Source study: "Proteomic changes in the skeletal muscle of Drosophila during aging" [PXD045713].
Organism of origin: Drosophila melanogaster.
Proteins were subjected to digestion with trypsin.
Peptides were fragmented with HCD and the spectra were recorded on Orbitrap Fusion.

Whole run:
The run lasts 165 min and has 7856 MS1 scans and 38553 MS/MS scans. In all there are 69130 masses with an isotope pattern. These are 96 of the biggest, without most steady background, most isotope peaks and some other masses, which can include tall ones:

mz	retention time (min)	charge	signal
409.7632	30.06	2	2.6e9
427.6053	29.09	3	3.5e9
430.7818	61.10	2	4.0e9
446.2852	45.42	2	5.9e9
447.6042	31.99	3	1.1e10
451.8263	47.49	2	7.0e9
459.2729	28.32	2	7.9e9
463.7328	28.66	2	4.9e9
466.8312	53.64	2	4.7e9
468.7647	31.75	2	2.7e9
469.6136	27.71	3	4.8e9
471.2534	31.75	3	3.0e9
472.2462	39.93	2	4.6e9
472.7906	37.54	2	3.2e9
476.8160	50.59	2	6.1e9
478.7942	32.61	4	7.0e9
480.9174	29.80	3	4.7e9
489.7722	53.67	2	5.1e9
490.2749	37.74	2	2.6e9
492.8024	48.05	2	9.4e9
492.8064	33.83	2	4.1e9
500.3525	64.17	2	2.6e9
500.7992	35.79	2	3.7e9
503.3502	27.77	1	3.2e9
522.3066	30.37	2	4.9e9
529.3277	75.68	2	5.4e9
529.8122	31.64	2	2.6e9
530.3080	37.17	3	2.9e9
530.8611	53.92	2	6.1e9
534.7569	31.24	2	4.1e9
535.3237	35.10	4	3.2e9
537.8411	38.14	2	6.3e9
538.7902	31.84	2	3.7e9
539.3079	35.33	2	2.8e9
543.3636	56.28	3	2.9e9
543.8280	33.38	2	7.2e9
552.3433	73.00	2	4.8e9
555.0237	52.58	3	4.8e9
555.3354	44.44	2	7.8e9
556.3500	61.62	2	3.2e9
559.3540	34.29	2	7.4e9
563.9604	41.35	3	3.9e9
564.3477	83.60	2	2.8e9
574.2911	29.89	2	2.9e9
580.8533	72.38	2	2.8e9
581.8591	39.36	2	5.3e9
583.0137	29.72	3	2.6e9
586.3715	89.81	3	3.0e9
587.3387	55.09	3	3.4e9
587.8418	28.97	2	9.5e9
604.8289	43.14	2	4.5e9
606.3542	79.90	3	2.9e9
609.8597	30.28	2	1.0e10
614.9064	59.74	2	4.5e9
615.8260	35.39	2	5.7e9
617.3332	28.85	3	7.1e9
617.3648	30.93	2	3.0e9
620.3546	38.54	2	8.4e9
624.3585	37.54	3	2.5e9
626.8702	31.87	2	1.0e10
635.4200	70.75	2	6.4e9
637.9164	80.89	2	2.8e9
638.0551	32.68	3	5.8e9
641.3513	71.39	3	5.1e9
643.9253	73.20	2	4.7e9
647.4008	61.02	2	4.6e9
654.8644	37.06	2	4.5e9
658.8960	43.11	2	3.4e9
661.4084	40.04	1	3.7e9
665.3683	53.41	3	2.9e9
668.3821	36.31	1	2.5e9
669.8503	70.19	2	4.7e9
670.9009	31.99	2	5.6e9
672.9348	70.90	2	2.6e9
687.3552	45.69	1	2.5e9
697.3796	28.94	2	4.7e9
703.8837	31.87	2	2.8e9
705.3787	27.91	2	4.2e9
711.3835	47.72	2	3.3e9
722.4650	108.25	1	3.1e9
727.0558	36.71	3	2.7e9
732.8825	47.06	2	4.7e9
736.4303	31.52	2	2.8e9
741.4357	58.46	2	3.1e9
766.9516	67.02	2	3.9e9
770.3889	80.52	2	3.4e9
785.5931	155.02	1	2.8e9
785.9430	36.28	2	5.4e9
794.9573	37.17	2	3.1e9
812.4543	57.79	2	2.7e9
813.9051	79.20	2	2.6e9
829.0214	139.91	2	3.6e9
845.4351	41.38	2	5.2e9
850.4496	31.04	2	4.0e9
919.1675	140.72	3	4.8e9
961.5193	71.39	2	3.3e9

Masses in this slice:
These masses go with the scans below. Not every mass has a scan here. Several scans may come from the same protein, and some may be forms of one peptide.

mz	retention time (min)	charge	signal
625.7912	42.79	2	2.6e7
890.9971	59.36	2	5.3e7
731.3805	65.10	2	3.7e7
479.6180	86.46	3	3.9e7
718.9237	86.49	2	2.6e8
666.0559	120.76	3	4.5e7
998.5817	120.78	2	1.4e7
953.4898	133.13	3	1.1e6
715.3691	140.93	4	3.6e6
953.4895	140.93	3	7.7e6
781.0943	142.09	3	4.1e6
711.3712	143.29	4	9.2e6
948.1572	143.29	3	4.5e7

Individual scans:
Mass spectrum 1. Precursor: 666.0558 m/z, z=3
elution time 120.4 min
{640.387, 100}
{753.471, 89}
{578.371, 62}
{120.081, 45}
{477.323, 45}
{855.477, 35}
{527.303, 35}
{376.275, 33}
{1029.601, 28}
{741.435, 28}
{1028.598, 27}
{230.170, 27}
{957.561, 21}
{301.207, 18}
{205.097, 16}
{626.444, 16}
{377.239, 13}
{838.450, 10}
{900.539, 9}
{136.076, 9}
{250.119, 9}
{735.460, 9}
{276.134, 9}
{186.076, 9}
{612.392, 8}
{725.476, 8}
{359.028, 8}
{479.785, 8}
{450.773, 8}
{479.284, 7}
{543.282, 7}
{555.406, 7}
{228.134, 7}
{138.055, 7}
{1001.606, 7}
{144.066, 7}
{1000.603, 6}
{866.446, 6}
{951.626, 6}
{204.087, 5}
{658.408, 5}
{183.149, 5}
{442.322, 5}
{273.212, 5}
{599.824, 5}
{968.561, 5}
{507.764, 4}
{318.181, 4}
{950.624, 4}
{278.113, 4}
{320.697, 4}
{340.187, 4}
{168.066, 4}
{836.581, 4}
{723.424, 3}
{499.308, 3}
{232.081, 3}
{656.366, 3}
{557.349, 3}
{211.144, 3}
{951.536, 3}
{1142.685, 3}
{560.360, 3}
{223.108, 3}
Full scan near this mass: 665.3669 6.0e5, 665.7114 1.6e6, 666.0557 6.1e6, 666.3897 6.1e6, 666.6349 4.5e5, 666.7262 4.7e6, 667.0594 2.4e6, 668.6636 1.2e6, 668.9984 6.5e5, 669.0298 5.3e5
Peak annotations: 120.081 (Imm-F), 136.076 (Imm-Y), 205.097 (internal FG), 228.134 (internal IN), 230.170 (whole tag), 250.119 (internal NY-CO), 273.212 (a1), 276.134 (internal FGA), 278.113 (internal NY), 301.207 (b1), 318.181 (internal IFG), 340.187 (internal PEL), 376.275 (y1), 477.323 (y2), 499.308 (a3), 527.303 (b3), 560.360 (y3-H2O), 578.371 (y3), 612.392 (a4), 640.387 (b4), 723.424 (y4-H2O), 725.476 (a5), 735.460 (b5-H2O), 741.435 (y4), 753.471 (b5), 838.450 (y5-NH3), 855.477 (y5), 900.539 (b6), 951.536 (y6-NH3), 957.561 (b7), 968.561 (y6), 1000.603 (a8), 1001.606 (a8 M+1), 1028.598 (b8), 1029.601 (b8 M+1)
Matches:
1. (tmt)-APELIFGAINYTTK(tmt) [99%]
From: Protein kinase shaggy (sgg, P18431)

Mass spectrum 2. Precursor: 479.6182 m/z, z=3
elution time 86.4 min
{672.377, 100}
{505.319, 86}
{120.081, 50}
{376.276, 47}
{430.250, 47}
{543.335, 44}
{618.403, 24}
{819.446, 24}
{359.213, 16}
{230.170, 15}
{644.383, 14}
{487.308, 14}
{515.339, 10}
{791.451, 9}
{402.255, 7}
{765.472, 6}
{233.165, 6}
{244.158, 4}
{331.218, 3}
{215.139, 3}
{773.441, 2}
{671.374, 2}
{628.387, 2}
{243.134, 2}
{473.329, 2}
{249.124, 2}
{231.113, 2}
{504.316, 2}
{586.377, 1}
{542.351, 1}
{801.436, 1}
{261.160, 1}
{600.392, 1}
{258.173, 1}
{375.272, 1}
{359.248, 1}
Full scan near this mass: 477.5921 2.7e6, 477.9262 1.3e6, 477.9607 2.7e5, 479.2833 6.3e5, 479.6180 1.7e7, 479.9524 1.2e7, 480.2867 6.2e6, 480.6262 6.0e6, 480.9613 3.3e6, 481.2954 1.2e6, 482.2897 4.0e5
Peak annotations: 120.081 (Imm-F), 215.139 (internal IE-CO), 230.170 (whole tag), 233.165 (internal FL-CO), 243.134 (internal IE), 244.158 (y2-H2O^2+), 261.160 (internal FL), 331.218 (a1), 359.213 (b1), 359.248 (y1-NH3), 376.276 (y1), 402.255 (a2), 430.250 (b2), 487.308 (y2-H2O), 505.319 (y2), 515.339 (a3), 543.335 (b3), 600.392 (y3-H2O), 618.403 (y3), 644.383 (a4), 672.377 (b4), 765.472 (y4), 791.451 (a5), 801.436 (b5-H2O), 819.446 (b5)
Matches:
1. (tmt)-EAIEFLEK(tmt) [75%]
2. (tmt)-EALEFIEK(tmt) [20%]
Leucine and isoleucine cannot be told apart here.
From: 26S proteasome non-ATPase regulatory subunit 13 (Rpn9, Q7KMP8)

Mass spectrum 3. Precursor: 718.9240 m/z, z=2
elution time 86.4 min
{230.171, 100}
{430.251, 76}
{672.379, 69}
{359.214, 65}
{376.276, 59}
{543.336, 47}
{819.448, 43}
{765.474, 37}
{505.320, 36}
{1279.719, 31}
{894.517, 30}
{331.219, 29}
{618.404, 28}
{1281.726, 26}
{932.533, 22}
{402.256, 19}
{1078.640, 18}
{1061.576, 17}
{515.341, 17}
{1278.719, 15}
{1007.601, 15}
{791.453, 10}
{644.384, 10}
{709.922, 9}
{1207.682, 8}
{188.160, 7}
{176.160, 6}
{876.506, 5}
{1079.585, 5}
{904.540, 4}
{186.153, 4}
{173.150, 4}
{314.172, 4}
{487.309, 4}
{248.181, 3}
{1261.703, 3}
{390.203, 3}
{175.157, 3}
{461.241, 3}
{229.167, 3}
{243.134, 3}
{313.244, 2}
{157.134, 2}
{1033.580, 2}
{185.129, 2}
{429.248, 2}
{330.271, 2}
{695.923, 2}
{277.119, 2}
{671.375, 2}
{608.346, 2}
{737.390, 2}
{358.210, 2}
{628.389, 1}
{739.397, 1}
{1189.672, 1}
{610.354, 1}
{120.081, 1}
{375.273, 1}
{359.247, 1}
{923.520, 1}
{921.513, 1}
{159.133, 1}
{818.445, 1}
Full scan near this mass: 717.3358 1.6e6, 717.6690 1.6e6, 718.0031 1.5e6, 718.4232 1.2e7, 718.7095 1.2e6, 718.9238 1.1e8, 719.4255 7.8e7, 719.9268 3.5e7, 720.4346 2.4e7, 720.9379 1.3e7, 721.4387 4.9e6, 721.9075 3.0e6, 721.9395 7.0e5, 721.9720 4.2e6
Peak annotations: 120.081 (Imm-F), 157.134 (internal AI-CO), 185.129 (internal AI), 230.171 (whole tag), 243.134 (internal IE), 277.119 (internal EF), 314.172 (internal AIE), 331.219 (a1), 359.214 (b1), 359.247 (y1-NH3), 376.276 (y1), 390.203 (internal IEF), 402.256 (a2), 430.251 (b2), 461.241 (internal AIEF), 487.309 (y2-H2O), 505.320 (y2), 515.341 (a3), 543.336 (b3), 618.404 (y3), 644.384 (a4), 672.379 (b4), 709.922 (precursor-H2O^2+), 765.474 (y4), 791.453 (a5), 819.448 (b5), 876.506 (y5-H2O), 894.517 (y5), 904.540 (a6), 932.533 (b6), 1007.601 (y6), 1033.580 (a7), 1061.576 (b7), 1078.640 (y7)
Matches:
1. (tmt)-EAIEFLEK(tmt) [75%]
2. (tmt)-EALEFIEK(tmt) [20%]
Leucine and isoleucine cannot be told apart here.
From: 26S proteasome non-ATPase regulatory subunit 13 (Rpn9, Q7KMP8)

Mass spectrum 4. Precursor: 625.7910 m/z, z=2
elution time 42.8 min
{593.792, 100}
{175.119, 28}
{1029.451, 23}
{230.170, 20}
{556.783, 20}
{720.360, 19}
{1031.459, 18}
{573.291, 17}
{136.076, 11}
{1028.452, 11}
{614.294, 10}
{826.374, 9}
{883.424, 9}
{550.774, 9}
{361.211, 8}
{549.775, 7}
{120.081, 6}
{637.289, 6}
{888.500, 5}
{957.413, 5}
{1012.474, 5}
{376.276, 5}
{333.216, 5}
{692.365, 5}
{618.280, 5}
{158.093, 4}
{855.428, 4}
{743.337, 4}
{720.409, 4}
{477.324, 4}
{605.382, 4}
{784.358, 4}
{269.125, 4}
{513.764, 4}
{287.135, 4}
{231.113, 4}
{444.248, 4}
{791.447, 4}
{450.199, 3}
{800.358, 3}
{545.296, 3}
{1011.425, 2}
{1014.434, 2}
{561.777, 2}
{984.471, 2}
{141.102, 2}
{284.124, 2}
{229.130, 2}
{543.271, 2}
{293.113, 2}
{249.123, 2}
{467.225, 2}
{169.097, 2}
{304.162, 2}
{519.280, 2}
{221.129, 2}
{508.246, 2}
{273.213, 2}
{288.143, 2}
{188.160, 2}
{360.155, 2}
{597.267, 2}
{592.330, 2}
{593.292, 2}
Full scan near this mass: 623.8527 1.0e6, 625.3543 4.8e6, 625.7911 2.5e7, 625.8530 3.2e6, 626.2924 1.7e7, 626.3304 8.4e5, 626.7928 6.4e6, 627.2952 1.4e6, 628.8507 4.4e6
Peak annotations: 120.081 (Imm-F), 136.076 (Imm-Y), 158.093 (y1-NH3), 175.119 (y1), 230.170 (whole tag), 287.135 (y2-NH3), 304.162 (y2), 333.216 (a1), 361.211 (b1), 444.248 (b2-CH4SO), 450.199 (y3-NH3), 467.225 (y3), 508.246 (b2), 573.291 (b3-CH4SO), 593.792 (precursor-CH4SO^2+), 597.267 (y4-NH3), 614.294 (y4), 637.289 (b3), 720.360 (b4-CH4SO), 743.337 (y5), 784.358 (b4), 826.374 (y6-CH4SO), 883.424 (b5-CH4SO)
Matches:
1. (tmt)-MM(ox)EFYER [95%]
From: Complex I-49kD (ND-49, Q9V4E0)

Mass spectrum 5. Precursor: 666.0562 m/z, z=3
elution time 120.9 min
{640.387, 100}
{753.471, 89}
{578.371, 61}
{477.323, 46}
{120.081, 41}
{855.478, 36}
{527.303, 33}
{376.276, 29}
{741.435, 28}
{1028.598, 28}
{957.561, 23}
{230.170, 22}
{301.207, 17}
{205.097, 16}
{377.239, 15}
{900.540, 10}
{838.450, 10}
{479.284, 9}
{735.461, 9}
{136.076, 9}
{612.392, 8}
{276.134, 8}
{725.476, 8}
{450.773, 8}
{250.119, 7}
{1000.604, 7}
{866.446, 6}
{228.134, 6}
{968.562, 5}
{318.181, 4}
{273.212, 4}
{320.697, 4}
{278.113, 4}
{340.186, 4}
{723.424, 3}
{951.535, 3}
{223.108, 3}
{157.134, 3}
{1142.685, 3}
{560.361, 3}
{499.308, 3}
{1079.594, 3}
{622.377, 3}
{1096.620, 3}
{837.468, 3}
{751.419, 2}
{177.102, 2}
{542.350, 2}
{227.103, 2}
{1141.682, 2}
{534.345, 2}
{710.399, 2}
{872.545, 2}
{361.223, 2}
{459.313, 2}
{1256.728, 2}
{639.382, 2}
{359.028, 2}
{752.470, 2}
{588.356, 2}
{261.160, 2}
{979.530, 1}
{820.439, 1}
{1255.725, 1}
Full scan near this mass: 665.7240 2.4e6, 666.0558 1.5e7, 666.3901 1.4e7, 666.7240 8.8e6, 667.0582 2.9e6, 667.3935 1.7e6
The same precursor as scan 1. Recurring here: scan 1's b7, b8, y1, y2, y3, y4, y5 and y6.
Peak annotations: 120.081 (Imm-F), 136.076 (Imm-Y), 177.102 (internal FG-CO), 205.097 (internal FG), 227.103 (internal PE), 228.134 (internal IN), 230.170 (whole tag), 250.119 (internal NY-CO), 261.160 (internal IF), 273.212 (a1), 276.134 (internal FGA), 278.113 (internal NY), 301.207 (b1), 318.181 (internal IFG), 340.186 (internal PEL), 376.276 (y1), 459.313 (y2-H2O), 477.323 (y2), 499.308 (a3), 527.303 (b3), 560.361 (y3-H2O), 578.371 (y3), 612.392 (a4), 622.377 (b4-H2O), 640.387 (b4), 723.424 (y4-H2O), 725.476 (a5), 735.461 (b5-H2O), 741.435 (y4), 753.471 (b5), 837.468 (y5-H2O), 838.450 (y5-NH3), 855.478 (y5), 872.545 (a6), 900.540 (b6), 951.535 (y6-NH3), 957.561 (b7), 968.562 (y6), 1000.604 (a8), 1028.598 (b8), 1079.594 (y8-NH3), 1096.620 (y8), 1141.682 (b9), 1142.685 (b9 M+1), 1255.725 (b10), 1256.728 (b10 M+1)
Matches:
1. (tmt)-APELIFGAINYTTK(tmt) [99%]
From: Protein kinase shaggy (sgg, P18431)

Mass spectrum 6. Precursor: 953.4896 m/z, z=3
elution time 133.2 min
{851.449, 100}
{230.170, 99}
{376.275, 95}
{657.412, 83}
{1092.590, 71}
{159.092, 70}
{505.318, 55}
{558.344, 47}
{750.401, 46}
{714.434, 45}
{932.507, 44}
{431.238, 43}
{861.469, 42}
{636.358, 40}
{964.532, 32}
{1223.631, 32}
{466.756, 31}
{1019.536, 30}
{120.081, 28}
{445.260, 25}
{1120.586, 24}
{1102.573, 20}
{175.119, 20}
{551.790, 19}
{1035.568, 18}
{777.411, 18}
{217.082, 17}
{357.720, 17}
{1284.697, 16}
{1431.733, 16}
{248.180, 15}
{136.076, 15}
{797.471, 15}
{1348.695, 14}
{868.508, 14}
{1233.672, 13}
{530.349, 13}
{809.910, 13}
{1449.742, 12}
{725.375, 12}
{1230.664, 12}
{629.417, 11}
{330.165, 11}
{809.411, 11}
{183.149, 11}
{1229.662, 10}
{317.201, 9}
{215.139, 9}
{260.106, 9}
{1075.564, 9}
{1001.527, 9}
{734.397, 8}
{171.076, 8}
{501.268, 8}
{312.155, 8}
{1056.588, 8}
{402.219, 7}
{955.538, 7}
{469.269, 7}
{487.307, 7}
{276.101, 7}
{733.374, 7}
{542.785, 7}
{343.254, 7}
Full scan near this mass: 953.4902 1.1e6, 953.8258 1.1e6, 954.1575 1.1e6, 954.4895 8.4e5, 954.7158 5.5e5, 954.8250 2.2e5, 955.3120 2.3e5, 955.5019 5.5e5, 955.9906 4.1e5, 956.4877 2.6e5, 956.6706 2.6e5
Peak annotations: 159.092 (Imm-W), 215.139 (internal TL), 217.082 (internal DT), 230.170 (whole tag), 260.106 (internal MGA), 276.101 (internal GM(ox)A), 312.155 (internal TLD-H2O), 317.201 (b1), 330.165 (internal TLD), 376.275 (y1), 445.260 (b2), 487.307 (y2-H2O), 505.318 (y2), 530.349 (a3), 558.344 (b3), 629.417 (a4), 636.358 (y3), 657.412 (b4), 714.434 (b5), 733.374 (y4-NH3), 750.401 (y4), 797.471 (b6-CH4SO), 851.449 (y5), 861.469 (b6), 868.508 (b7-CH4SO), 932.507 (b7), 955.538 (b8-CH4SO), 964.532 (y6), 1001.527 (b8-H2O), 1019.536 (b8), 1035.568 (y7), 1056.588 (b9-CH4SO), 1075.564 (y8-NH3), 1092.590 (y8), 1102.573 (b9-H2O), 1120.586 (b9), 1223.631 (y9), 1233.672 (b10), 1284.697 (b11-CH4SO), 1348.695 (b11), 1431.733 (b12-H2O), 1449.742 (b12)
Matches:
1. (tmt)-SQIVGM(ox)ASTLDTWMGAITNMEK(tmt) [99%]
From: 26S proteasome non-ATPase regulatory subunit 13 (Rpn9, Q7KMP8)

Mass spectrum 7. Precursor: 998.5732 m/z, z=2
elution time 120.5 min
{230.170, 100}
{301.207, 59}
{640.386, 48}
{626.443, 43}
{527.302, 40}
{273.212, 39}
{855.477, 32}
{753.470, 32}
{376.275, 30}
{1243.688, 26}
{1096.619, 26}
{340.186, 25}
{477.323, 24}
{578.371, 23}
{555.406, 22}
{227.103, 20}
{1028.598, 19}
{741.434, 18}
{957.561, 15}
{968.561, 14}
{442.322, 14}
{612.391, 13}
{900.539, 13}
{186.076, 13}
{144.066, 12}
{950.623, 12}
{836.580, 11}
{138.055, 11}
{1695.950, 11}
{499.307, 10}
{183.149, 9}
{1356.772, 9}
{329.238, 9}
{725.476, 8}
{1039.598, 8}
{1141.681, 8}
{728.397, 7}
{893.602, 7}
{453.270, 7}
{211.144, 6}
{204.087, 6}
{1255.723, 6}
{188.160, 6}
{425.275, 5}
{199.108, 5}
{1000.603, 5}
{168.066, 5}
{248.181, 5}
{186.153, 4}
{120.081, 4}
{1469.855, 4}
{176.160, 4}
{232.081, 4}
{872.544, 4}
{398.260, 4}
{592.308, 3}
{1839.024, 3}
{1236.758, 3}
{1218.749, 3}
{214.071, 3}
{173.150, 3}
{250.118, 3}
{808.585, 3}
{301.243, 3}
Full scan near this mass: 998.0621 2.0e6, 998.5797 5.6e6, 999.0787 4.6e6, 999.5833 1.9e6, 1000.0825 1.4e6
The same neutral mass as scan 1, in a different charge state and at about the same time. The peaks in common include scan 1's b7, b8, y1, y2, y3, y4, y5 and y6.
Peak annotations: 120.081 (Imm-F), 199.108 (internal PE-CO), 227.103 (internal PE), 230.170 (whole tag), 273.212 (a1), 301.207 (b1), 340.186 (internal PEL), 376.275 (y1), 398.260 (b2), 453.270 (internal PELI), 477.323 (y2), 499.307 (a3), 527.302 (b3), 578.371 (y3), 612.391 (a4), 640.386 (b4), 725.476 (a5), 741.434 (y4), 753.470 (b5), 855.477 (y5), 872.544 (a6), 900.539 (b6), 957.561 (b7), 968.561 (y6), 1000.603 (a8), 1028.598 (b8), 1039.598 (y7), 1096.619 (y8), 1141.681 (b9), 1243.688 (y9), 1255.723 (b10), 1356.772 (y10), 1469.855 (y11), 1695.950 (y13)
Matches:
1. (tmt)-APELIFGAINYTTK(tmt) [90%]
From: Protein kinase shaggy (sgg, P18431)

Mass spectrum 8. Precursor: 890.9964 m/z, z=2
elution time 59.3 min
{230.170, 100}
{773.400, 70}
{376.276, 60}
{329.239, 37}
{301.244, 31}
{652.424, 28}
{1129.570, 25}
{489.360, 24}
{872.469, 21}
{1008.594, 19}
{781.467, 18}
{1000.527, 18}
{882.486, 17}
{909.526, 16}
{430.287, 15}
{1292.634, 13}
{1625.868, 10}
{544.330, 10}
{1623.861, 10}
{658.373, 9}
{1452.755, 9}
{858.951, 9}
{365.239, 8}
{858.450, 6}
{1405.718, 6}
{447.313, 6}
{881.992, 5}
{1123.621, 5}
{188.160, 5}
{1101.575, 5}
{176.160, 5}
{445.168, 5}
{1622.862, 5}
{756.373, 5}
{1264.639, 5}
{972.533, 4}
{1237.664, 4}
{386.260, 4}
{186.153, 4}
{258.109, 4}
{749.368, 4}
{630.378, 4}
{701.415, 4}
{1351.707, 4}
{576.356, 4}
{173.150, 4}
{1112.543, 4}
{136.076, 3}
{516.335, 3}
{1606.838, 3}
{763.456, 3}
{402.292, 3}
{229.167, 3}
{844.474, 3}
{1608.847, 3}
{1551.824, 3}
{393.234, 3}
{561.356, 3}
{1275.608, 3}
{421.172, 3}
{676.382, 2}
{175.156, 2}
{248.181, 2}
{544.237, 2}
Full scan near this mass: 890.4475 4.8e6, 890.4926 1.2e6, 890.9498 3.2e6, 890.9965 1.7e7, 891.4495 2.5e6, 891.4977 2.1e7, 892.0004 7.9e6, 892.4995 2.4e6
Peak annotations: 136.076 (Imm-Y), 230.170 (whole tag), 258.109 (internal QE), 301.244 (a1), 329.239 (b1), 376.276 (y1), 402.292 (a2), 421.172 (internal QEY), 430.287 (b2), 445.168 (internal TNND), 489.360 (y2), 516.335 (a3), 544.330 (b3), 630.378 (a4), 652.424 (y3), 658.373 (b4), 756.373 (b5-NH3), 763.456 (y4-H2O), 773.400 (b5), 781.467 (y4), 844.474 (a6), 872.469 (b6), 881.992 (precursor-H2O^2+), 882.486 (precursor-NH3^2+), 909.526 (y5), 972.533 (a7), 1000.527 (b7), 1008.594 (y6), 1101.575 (a8), 1112.543 (b8-NH3), 1123.621 (y7), 1129.570 (b8), 1237.664 (y8), 1264.639 (a9), 1275.608 (b9-NH3), 1292.634 (b9), 1351.707 (y9), 1405.718 (b10), 1452.755 (y10)
Matches:
1. (tmt)-VTNNDVQEYIK(tmt) [99%]
From: Serrate RNA effector molecule homolog (Ars2, Q9V9K7)

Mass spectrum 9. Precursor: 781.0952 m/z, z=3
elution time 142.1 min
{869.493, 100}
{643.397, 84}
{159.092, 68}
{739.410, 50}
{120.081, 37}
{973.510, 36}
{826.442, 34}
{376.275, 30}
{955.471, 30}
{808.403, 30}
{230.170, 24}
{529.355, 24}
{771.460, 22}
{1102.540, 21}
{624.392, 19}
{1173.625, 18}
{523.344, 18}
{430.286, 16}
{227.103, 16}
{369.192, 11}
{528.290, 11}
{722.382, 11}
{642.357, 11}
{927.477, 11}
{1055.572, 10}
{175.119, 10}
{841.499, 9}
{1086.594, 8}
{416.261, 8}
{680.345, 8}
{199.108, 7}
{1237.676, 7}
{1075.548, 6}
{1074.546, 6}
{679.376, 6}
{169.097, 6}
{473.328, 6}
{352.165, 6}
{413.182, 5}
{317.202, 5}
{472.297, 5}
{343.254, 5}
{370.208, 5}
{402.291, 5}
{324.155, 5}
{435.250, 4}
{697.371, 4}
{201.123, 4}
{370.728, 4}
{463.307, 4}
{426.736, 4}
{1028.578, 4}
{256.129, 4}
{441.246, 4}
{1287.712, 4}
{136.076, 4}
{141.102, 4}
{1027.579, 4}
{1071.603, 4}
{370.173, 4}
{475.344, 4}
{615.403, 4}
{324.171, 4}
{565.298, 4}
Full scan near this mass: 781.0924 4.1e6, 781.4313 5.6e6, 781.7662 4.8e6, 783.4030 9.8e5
Peak annotations: 120.081 (Imm-F), 159.092 (Imm-W), 175.119 (y1), 199.108 (internal PE-CO), 201.123 (internal LS), 227.103 (internal PE), 230.170 (whole tag), 317.202 (b1), 324.155 (internal PPE), 370.208 (y6^2+), 402.291 (a2), 413.182 (internal PEW), 416.261 (y3), 430.286 (b2), 529.355 (b3), 565.298 (internal PPELQ), 615.403 (a4), 642.357 (y5), 643.397 (b4), 722.382 (y6-NH3), 739.410 (y6), 826.442 (y7), 841.499 (a6), 869.493 (b6), 973.510 (y8), 1027.579 (a7), 1028.578 (a7 M+1), 1055.572 (b7), 1086.594 (y9), 1173.625 (y10), 1237.676 (b9-H2O)
Matches:
1. (tmt)-SIVNPEWLSLFSPPELQR [99%]
From: Ubiquitin-protein ligase E3B (NM_140022.1, Q9VSS9)

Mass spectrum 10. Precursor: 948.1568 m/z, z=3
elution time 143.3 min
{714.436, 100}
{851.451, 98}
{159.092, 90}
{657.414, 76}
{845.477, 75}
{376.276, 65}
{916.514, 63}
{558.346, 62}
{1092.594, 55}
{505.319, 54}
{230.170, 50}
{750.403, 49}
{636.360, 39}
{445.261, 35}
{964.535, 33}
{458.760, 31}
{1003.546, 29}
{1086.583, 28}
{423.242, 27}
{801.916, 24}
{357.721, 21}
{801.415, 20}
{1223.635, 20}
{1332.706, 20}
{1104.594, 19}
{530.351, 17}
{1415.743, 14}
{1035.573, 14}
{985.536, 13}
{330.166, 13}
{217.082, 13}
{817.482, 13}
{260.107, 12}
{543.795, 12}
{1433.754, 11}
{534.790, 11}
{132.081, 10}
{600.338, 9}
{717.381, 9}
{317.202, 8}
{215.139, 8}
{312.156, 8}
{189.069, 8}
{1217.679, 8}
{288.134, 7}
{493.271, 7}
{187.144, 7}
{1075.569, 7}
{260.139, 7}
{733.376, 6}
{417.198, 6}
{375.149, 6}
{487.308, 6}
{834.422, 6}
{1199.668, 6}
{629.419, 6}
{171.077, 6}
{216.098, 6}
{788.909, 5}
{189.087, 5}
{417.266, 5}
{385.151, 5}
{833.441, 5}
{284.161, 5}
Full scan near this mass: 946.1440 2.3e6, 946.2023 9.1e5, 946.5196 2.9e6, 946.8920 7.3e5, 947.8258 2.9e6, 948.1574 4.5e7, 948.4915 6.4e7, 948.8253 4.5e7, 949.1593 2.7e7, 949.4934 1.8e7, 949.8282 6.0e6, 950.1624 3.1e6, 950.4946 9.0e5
Compared with scan 6, this peptide measures about 16.00 Da lighter. Shared peaks include scan 6's y2, y3, y4, y5, y6, y7, y8 and y9. Moved by the same mass: that scan's b6 to 845.477, b7 to 916.514, b8 to 1003.546, b9 to 1104.594, b10 to 1217.679.
Peak annotations: 159.092 (Imm-W), 171.077 (internal ST-H2O), 187.144 (internal TL-CO), 189.069 (internal GM), 189.087 (internal ST), 215.139 (internal TL), 216.098 (internal TN), 217.082 (internal DT), 230.170 (whole tag), 260.107 (internal GMA), 260.139 (internal TW-CO), 288.134 (internal TW), 312.156 (internal TLD-H2O), 317.202 (b1), 330.166 (internal TLD), 375.149 (internal WMG), 376.276 (y1), 417.198 (internal STLD), 417.266 (a2), 445.261 (b2), 487.308 (y2-H2O), 505.319 (y2), 530.351 (a3), 558.346 (b3), 629.419 (a4), 636.360 (y3), 657.414 (b4), 714.436 (b5), 733.376 (y4-NH3), 750.403 (y4), 817.482 (a6), 833.441 (y5-H2O), 834.422 (y5-NH3), 845.477 (b6), 851.451 (y5), 916.514 (b7), 964.535 (y6), 985.536 (b8-H2O), 1003.546 (b8), 1035.573 (y7), 1075.569 (y8-NH3), 1086.583 (b9-H2O), 1092.594 (y8), 1104.594 (b9), 1199.668 (b10-H2O), 1217.679 (b10), 1223.635 (y9), 1332.706 (b11), 1415.743 (b12-H2O), 1433.754 (b12)
Matches:
1. (tmt)-SQIVGMASTLDTWMGAITNMEK(tmt) [99%]
From: 26S proteasome non-ATPase regulatory subunit 13 (Rpn9, Q7KMP8)

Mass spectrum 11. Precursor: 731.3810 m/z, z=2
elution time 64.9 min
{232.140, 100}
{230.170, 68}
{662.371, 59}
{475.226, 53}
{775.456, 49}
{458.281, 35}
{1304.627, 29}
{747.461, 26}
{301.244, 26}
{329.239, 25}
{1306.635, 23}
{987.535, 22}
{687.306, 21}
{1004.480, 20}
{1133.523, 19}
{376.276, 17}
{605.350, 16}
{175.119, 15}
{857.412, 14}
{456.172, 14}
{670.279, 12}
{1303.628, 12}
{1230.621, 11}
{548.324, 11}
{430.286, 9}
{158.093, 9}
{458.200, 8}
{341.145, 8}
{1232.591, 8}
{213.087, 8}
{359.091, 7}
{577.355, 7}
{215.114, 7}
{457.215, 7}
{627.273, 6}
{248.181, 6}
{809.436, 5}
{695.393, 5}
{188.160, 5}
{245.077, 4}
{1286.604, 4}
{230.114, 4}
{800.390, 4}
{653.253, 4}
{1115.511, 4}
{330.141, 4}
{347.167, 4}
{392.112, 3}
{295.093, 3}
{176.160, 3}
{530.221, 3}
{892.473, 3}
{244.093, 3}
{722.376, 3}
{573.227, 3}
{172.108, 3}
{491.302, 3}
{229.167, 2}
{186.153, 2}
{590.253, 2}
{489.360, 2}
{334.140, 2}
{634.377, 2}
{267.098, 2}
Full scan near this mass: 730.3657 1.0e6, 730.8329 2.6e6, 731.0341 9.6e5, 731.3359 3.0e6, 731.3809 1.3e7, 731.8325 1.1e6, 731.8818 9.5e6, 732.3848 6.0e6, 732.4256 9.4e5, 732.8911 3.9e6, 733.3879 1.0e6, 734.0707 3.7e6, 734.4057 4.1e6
Peak annotations: 158.093 (y1-NH3), 175.119 (y1), 213.087 (internal PD), 215.114 (y2-NH3), 230.170 (whole tag), 232.140 (y2), 244.093 (internal DQ), 301.244 (a1), 329.239 (b1), 330.141 (y3-NH3), 334.140 (internal EFG), 341.145 (internal PDQ), 347.167 (y3), 430.286 (a2), 456.172 (internal PDQD), 457.215 (y4-H2O), 458.200 (y4-NH3), 458.281 (b2), 475.226 (y4), 573.227 (y5-NH3), 577.355 (a3), 590.253 (y5), 605.350 (b3), 634.377 (a4), 662.371 (b4), 670.279 (y6-NH3), 687.306 (y6), 722.376 (precursor-H2O^2+), 747.461 (a5), 775.456 (b5), 800.390 (y7), 857.412 (y8), 987.535 (b7), 1004.480 (y9), 1115.511 (y10-H2O), 1133.523 (y10), 1230.621 (b9)
Matches:
1. (tmt)-VEFGLPDQDGR [99%]
From: 26S proteasome regulatory subunit 7 (Rpt1, Q7KMQ0)

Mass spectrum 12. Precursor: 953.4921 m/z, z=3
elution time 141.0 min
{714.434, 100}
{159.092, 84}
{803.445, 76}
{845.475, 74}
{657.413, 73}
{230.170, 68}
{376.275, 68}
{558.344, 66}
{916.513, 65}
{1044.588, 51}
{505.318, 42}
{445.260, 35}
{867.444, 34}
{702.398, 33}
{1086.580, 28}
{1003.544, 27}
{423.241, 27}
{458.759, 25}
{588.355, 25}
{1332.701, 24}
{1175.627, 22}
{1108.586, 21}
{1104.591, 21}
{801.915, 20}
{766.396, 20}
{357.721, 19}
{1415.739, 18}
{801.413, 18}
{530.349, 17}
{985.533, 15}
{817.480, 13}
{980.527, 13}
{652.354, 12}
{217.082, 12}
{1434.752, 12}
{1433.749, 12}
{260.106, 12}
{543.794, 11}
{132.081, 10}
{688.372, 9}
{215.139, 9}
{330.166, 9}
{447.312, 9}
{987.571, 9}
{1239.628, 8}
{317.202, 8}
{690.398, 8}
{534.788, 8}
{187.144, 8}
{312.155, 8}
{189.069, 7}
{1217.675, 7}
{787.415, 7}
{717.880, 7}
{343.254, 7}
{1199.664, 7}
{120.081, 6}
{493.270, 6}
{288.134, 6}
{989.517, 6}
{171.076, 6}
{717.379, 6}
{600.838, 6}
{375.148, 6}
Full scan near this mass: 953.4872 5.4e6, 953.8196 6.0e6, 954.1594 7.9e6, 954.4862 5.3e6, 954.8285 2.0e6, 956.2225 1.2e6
The same precursor as scan 6, but 8 min later. A modification may sit on another residue here, which would move the fragments between the two sites. Recurring here: scan 6's b1, b2, b3, b4, b5, y1 and y2.
Peak annotations: 159.092 (Imm-W), 187.144 (internal TL-CO), 189.069 (internal GM), 215.139 (internal TL), 217.082 (internal DT), 230.170 (whole tag), 260.106 (internal GMA), 288.134 (internal TW), 312.155 (internal TLD-H2O), 317.202 (b1), 330.166 (internal TLD), 375.148 (internal WMG), 376.275 (y1), 445.260 (b2), 505.318 (y2), 530.349 (a3), 558.344 (b3), 588.355 (y3-CH4SO), 652.354 (y3), 657.413 (b4), 702.398 (y4-CH4SO), 714.434 (b5), 766.396 (y4), 803.445 (y5-CH4SO), 817.480 (a6), 845.475 (b6), 867.444 (y5), 916.513 (b7), 980.527 (y6), 985.533 (b8-H2O), 987.571 (y7-CH4SO), 1003.544 (b8), 1044.588 (y8-CH4SO), 1086.580 (b9-H2O), 1104.591 (b9), 1108.586 (y8), 1175.627 (y9-CH4SO), 1199.664 (b10-H2O), 1217.675 (b10), 1239.628 (y9), 1332.701 (b11), 1415.739 (b12-H2O), 1433.749 (b12), 1434.752 (b12 M+1)
Matches:
1. (tmt)-SQIVGMASTLDTWMGAITNM(ox)EK(tmt) [99%]
From: 26S proteasome non-ATPase regulatory subunit 13 (Rpn9, Q7KMP8)

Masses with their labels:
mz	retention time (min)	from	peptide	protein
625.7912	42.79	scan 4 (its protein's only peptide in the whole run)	(tmt)-MM(ox)EFYER	ND-49 (rests on one peptide)
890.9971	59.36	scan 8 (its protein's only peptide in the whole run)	(tmt)-VTNNDVQEYIK(tmt)	Ars2 (rests on one peptide)
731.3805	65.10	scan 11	(tmt)-VEFGLPDQDGR	Rpt1
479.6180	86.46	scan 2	(tmt)-EAIEFLEK(tmt) (I or L uncertain)	Rpn9
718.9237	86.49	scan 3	(tmt)-EAIEFLEK(tmt) (I or L uncertain)	Rpn9
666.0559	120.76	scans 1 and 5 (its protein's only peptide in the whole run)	(tmt)-APELIFGAINYTTK(tmt)	sgg (rests on one peptide)
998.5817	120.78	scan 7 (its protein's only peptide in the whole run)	(tmt)-APELIFGAINYTTK(tmt)	sgg (rests on one peptide)
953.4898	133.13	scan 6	(tmt)-SQIVGM(ox)ASTLDTWMGAITNMEK(tmt)	Rpn9
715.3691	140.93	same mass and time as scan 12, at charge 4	(tmt)-SQIVGMASTLDTWMGAITNM(ox)EK(tmt)	Rpn9
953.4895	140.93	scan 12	(tmt)-SQIVGMASTLDTWMGAITNM(ox)EK(tmt)	Rpn9
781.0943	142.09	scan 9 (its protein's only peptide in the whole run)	(tmt)-SIVNPEWLSLFSPPELQR	Ubiquitin-protein ligase E3B (Q9VSS9) (rests on one peptide)
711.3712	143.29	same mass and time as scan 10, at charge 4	(tmt)-SQIVGMASTLDTWMGAITNMEK(tmt)	Rpn9
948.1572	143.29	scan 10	(tmt)-SQIVGMASTLDTWMGAITNMEK(tmt)	Rpn9

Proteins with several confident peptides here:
- Scans 2, 3, 6, 10 and 12: 2 peptides of 26S proteasome non-ATPase regulatory subunit 13 (Rpn9, Q7KMP8). These scans cover residues 97-104 and 349-370 of its 382 residues.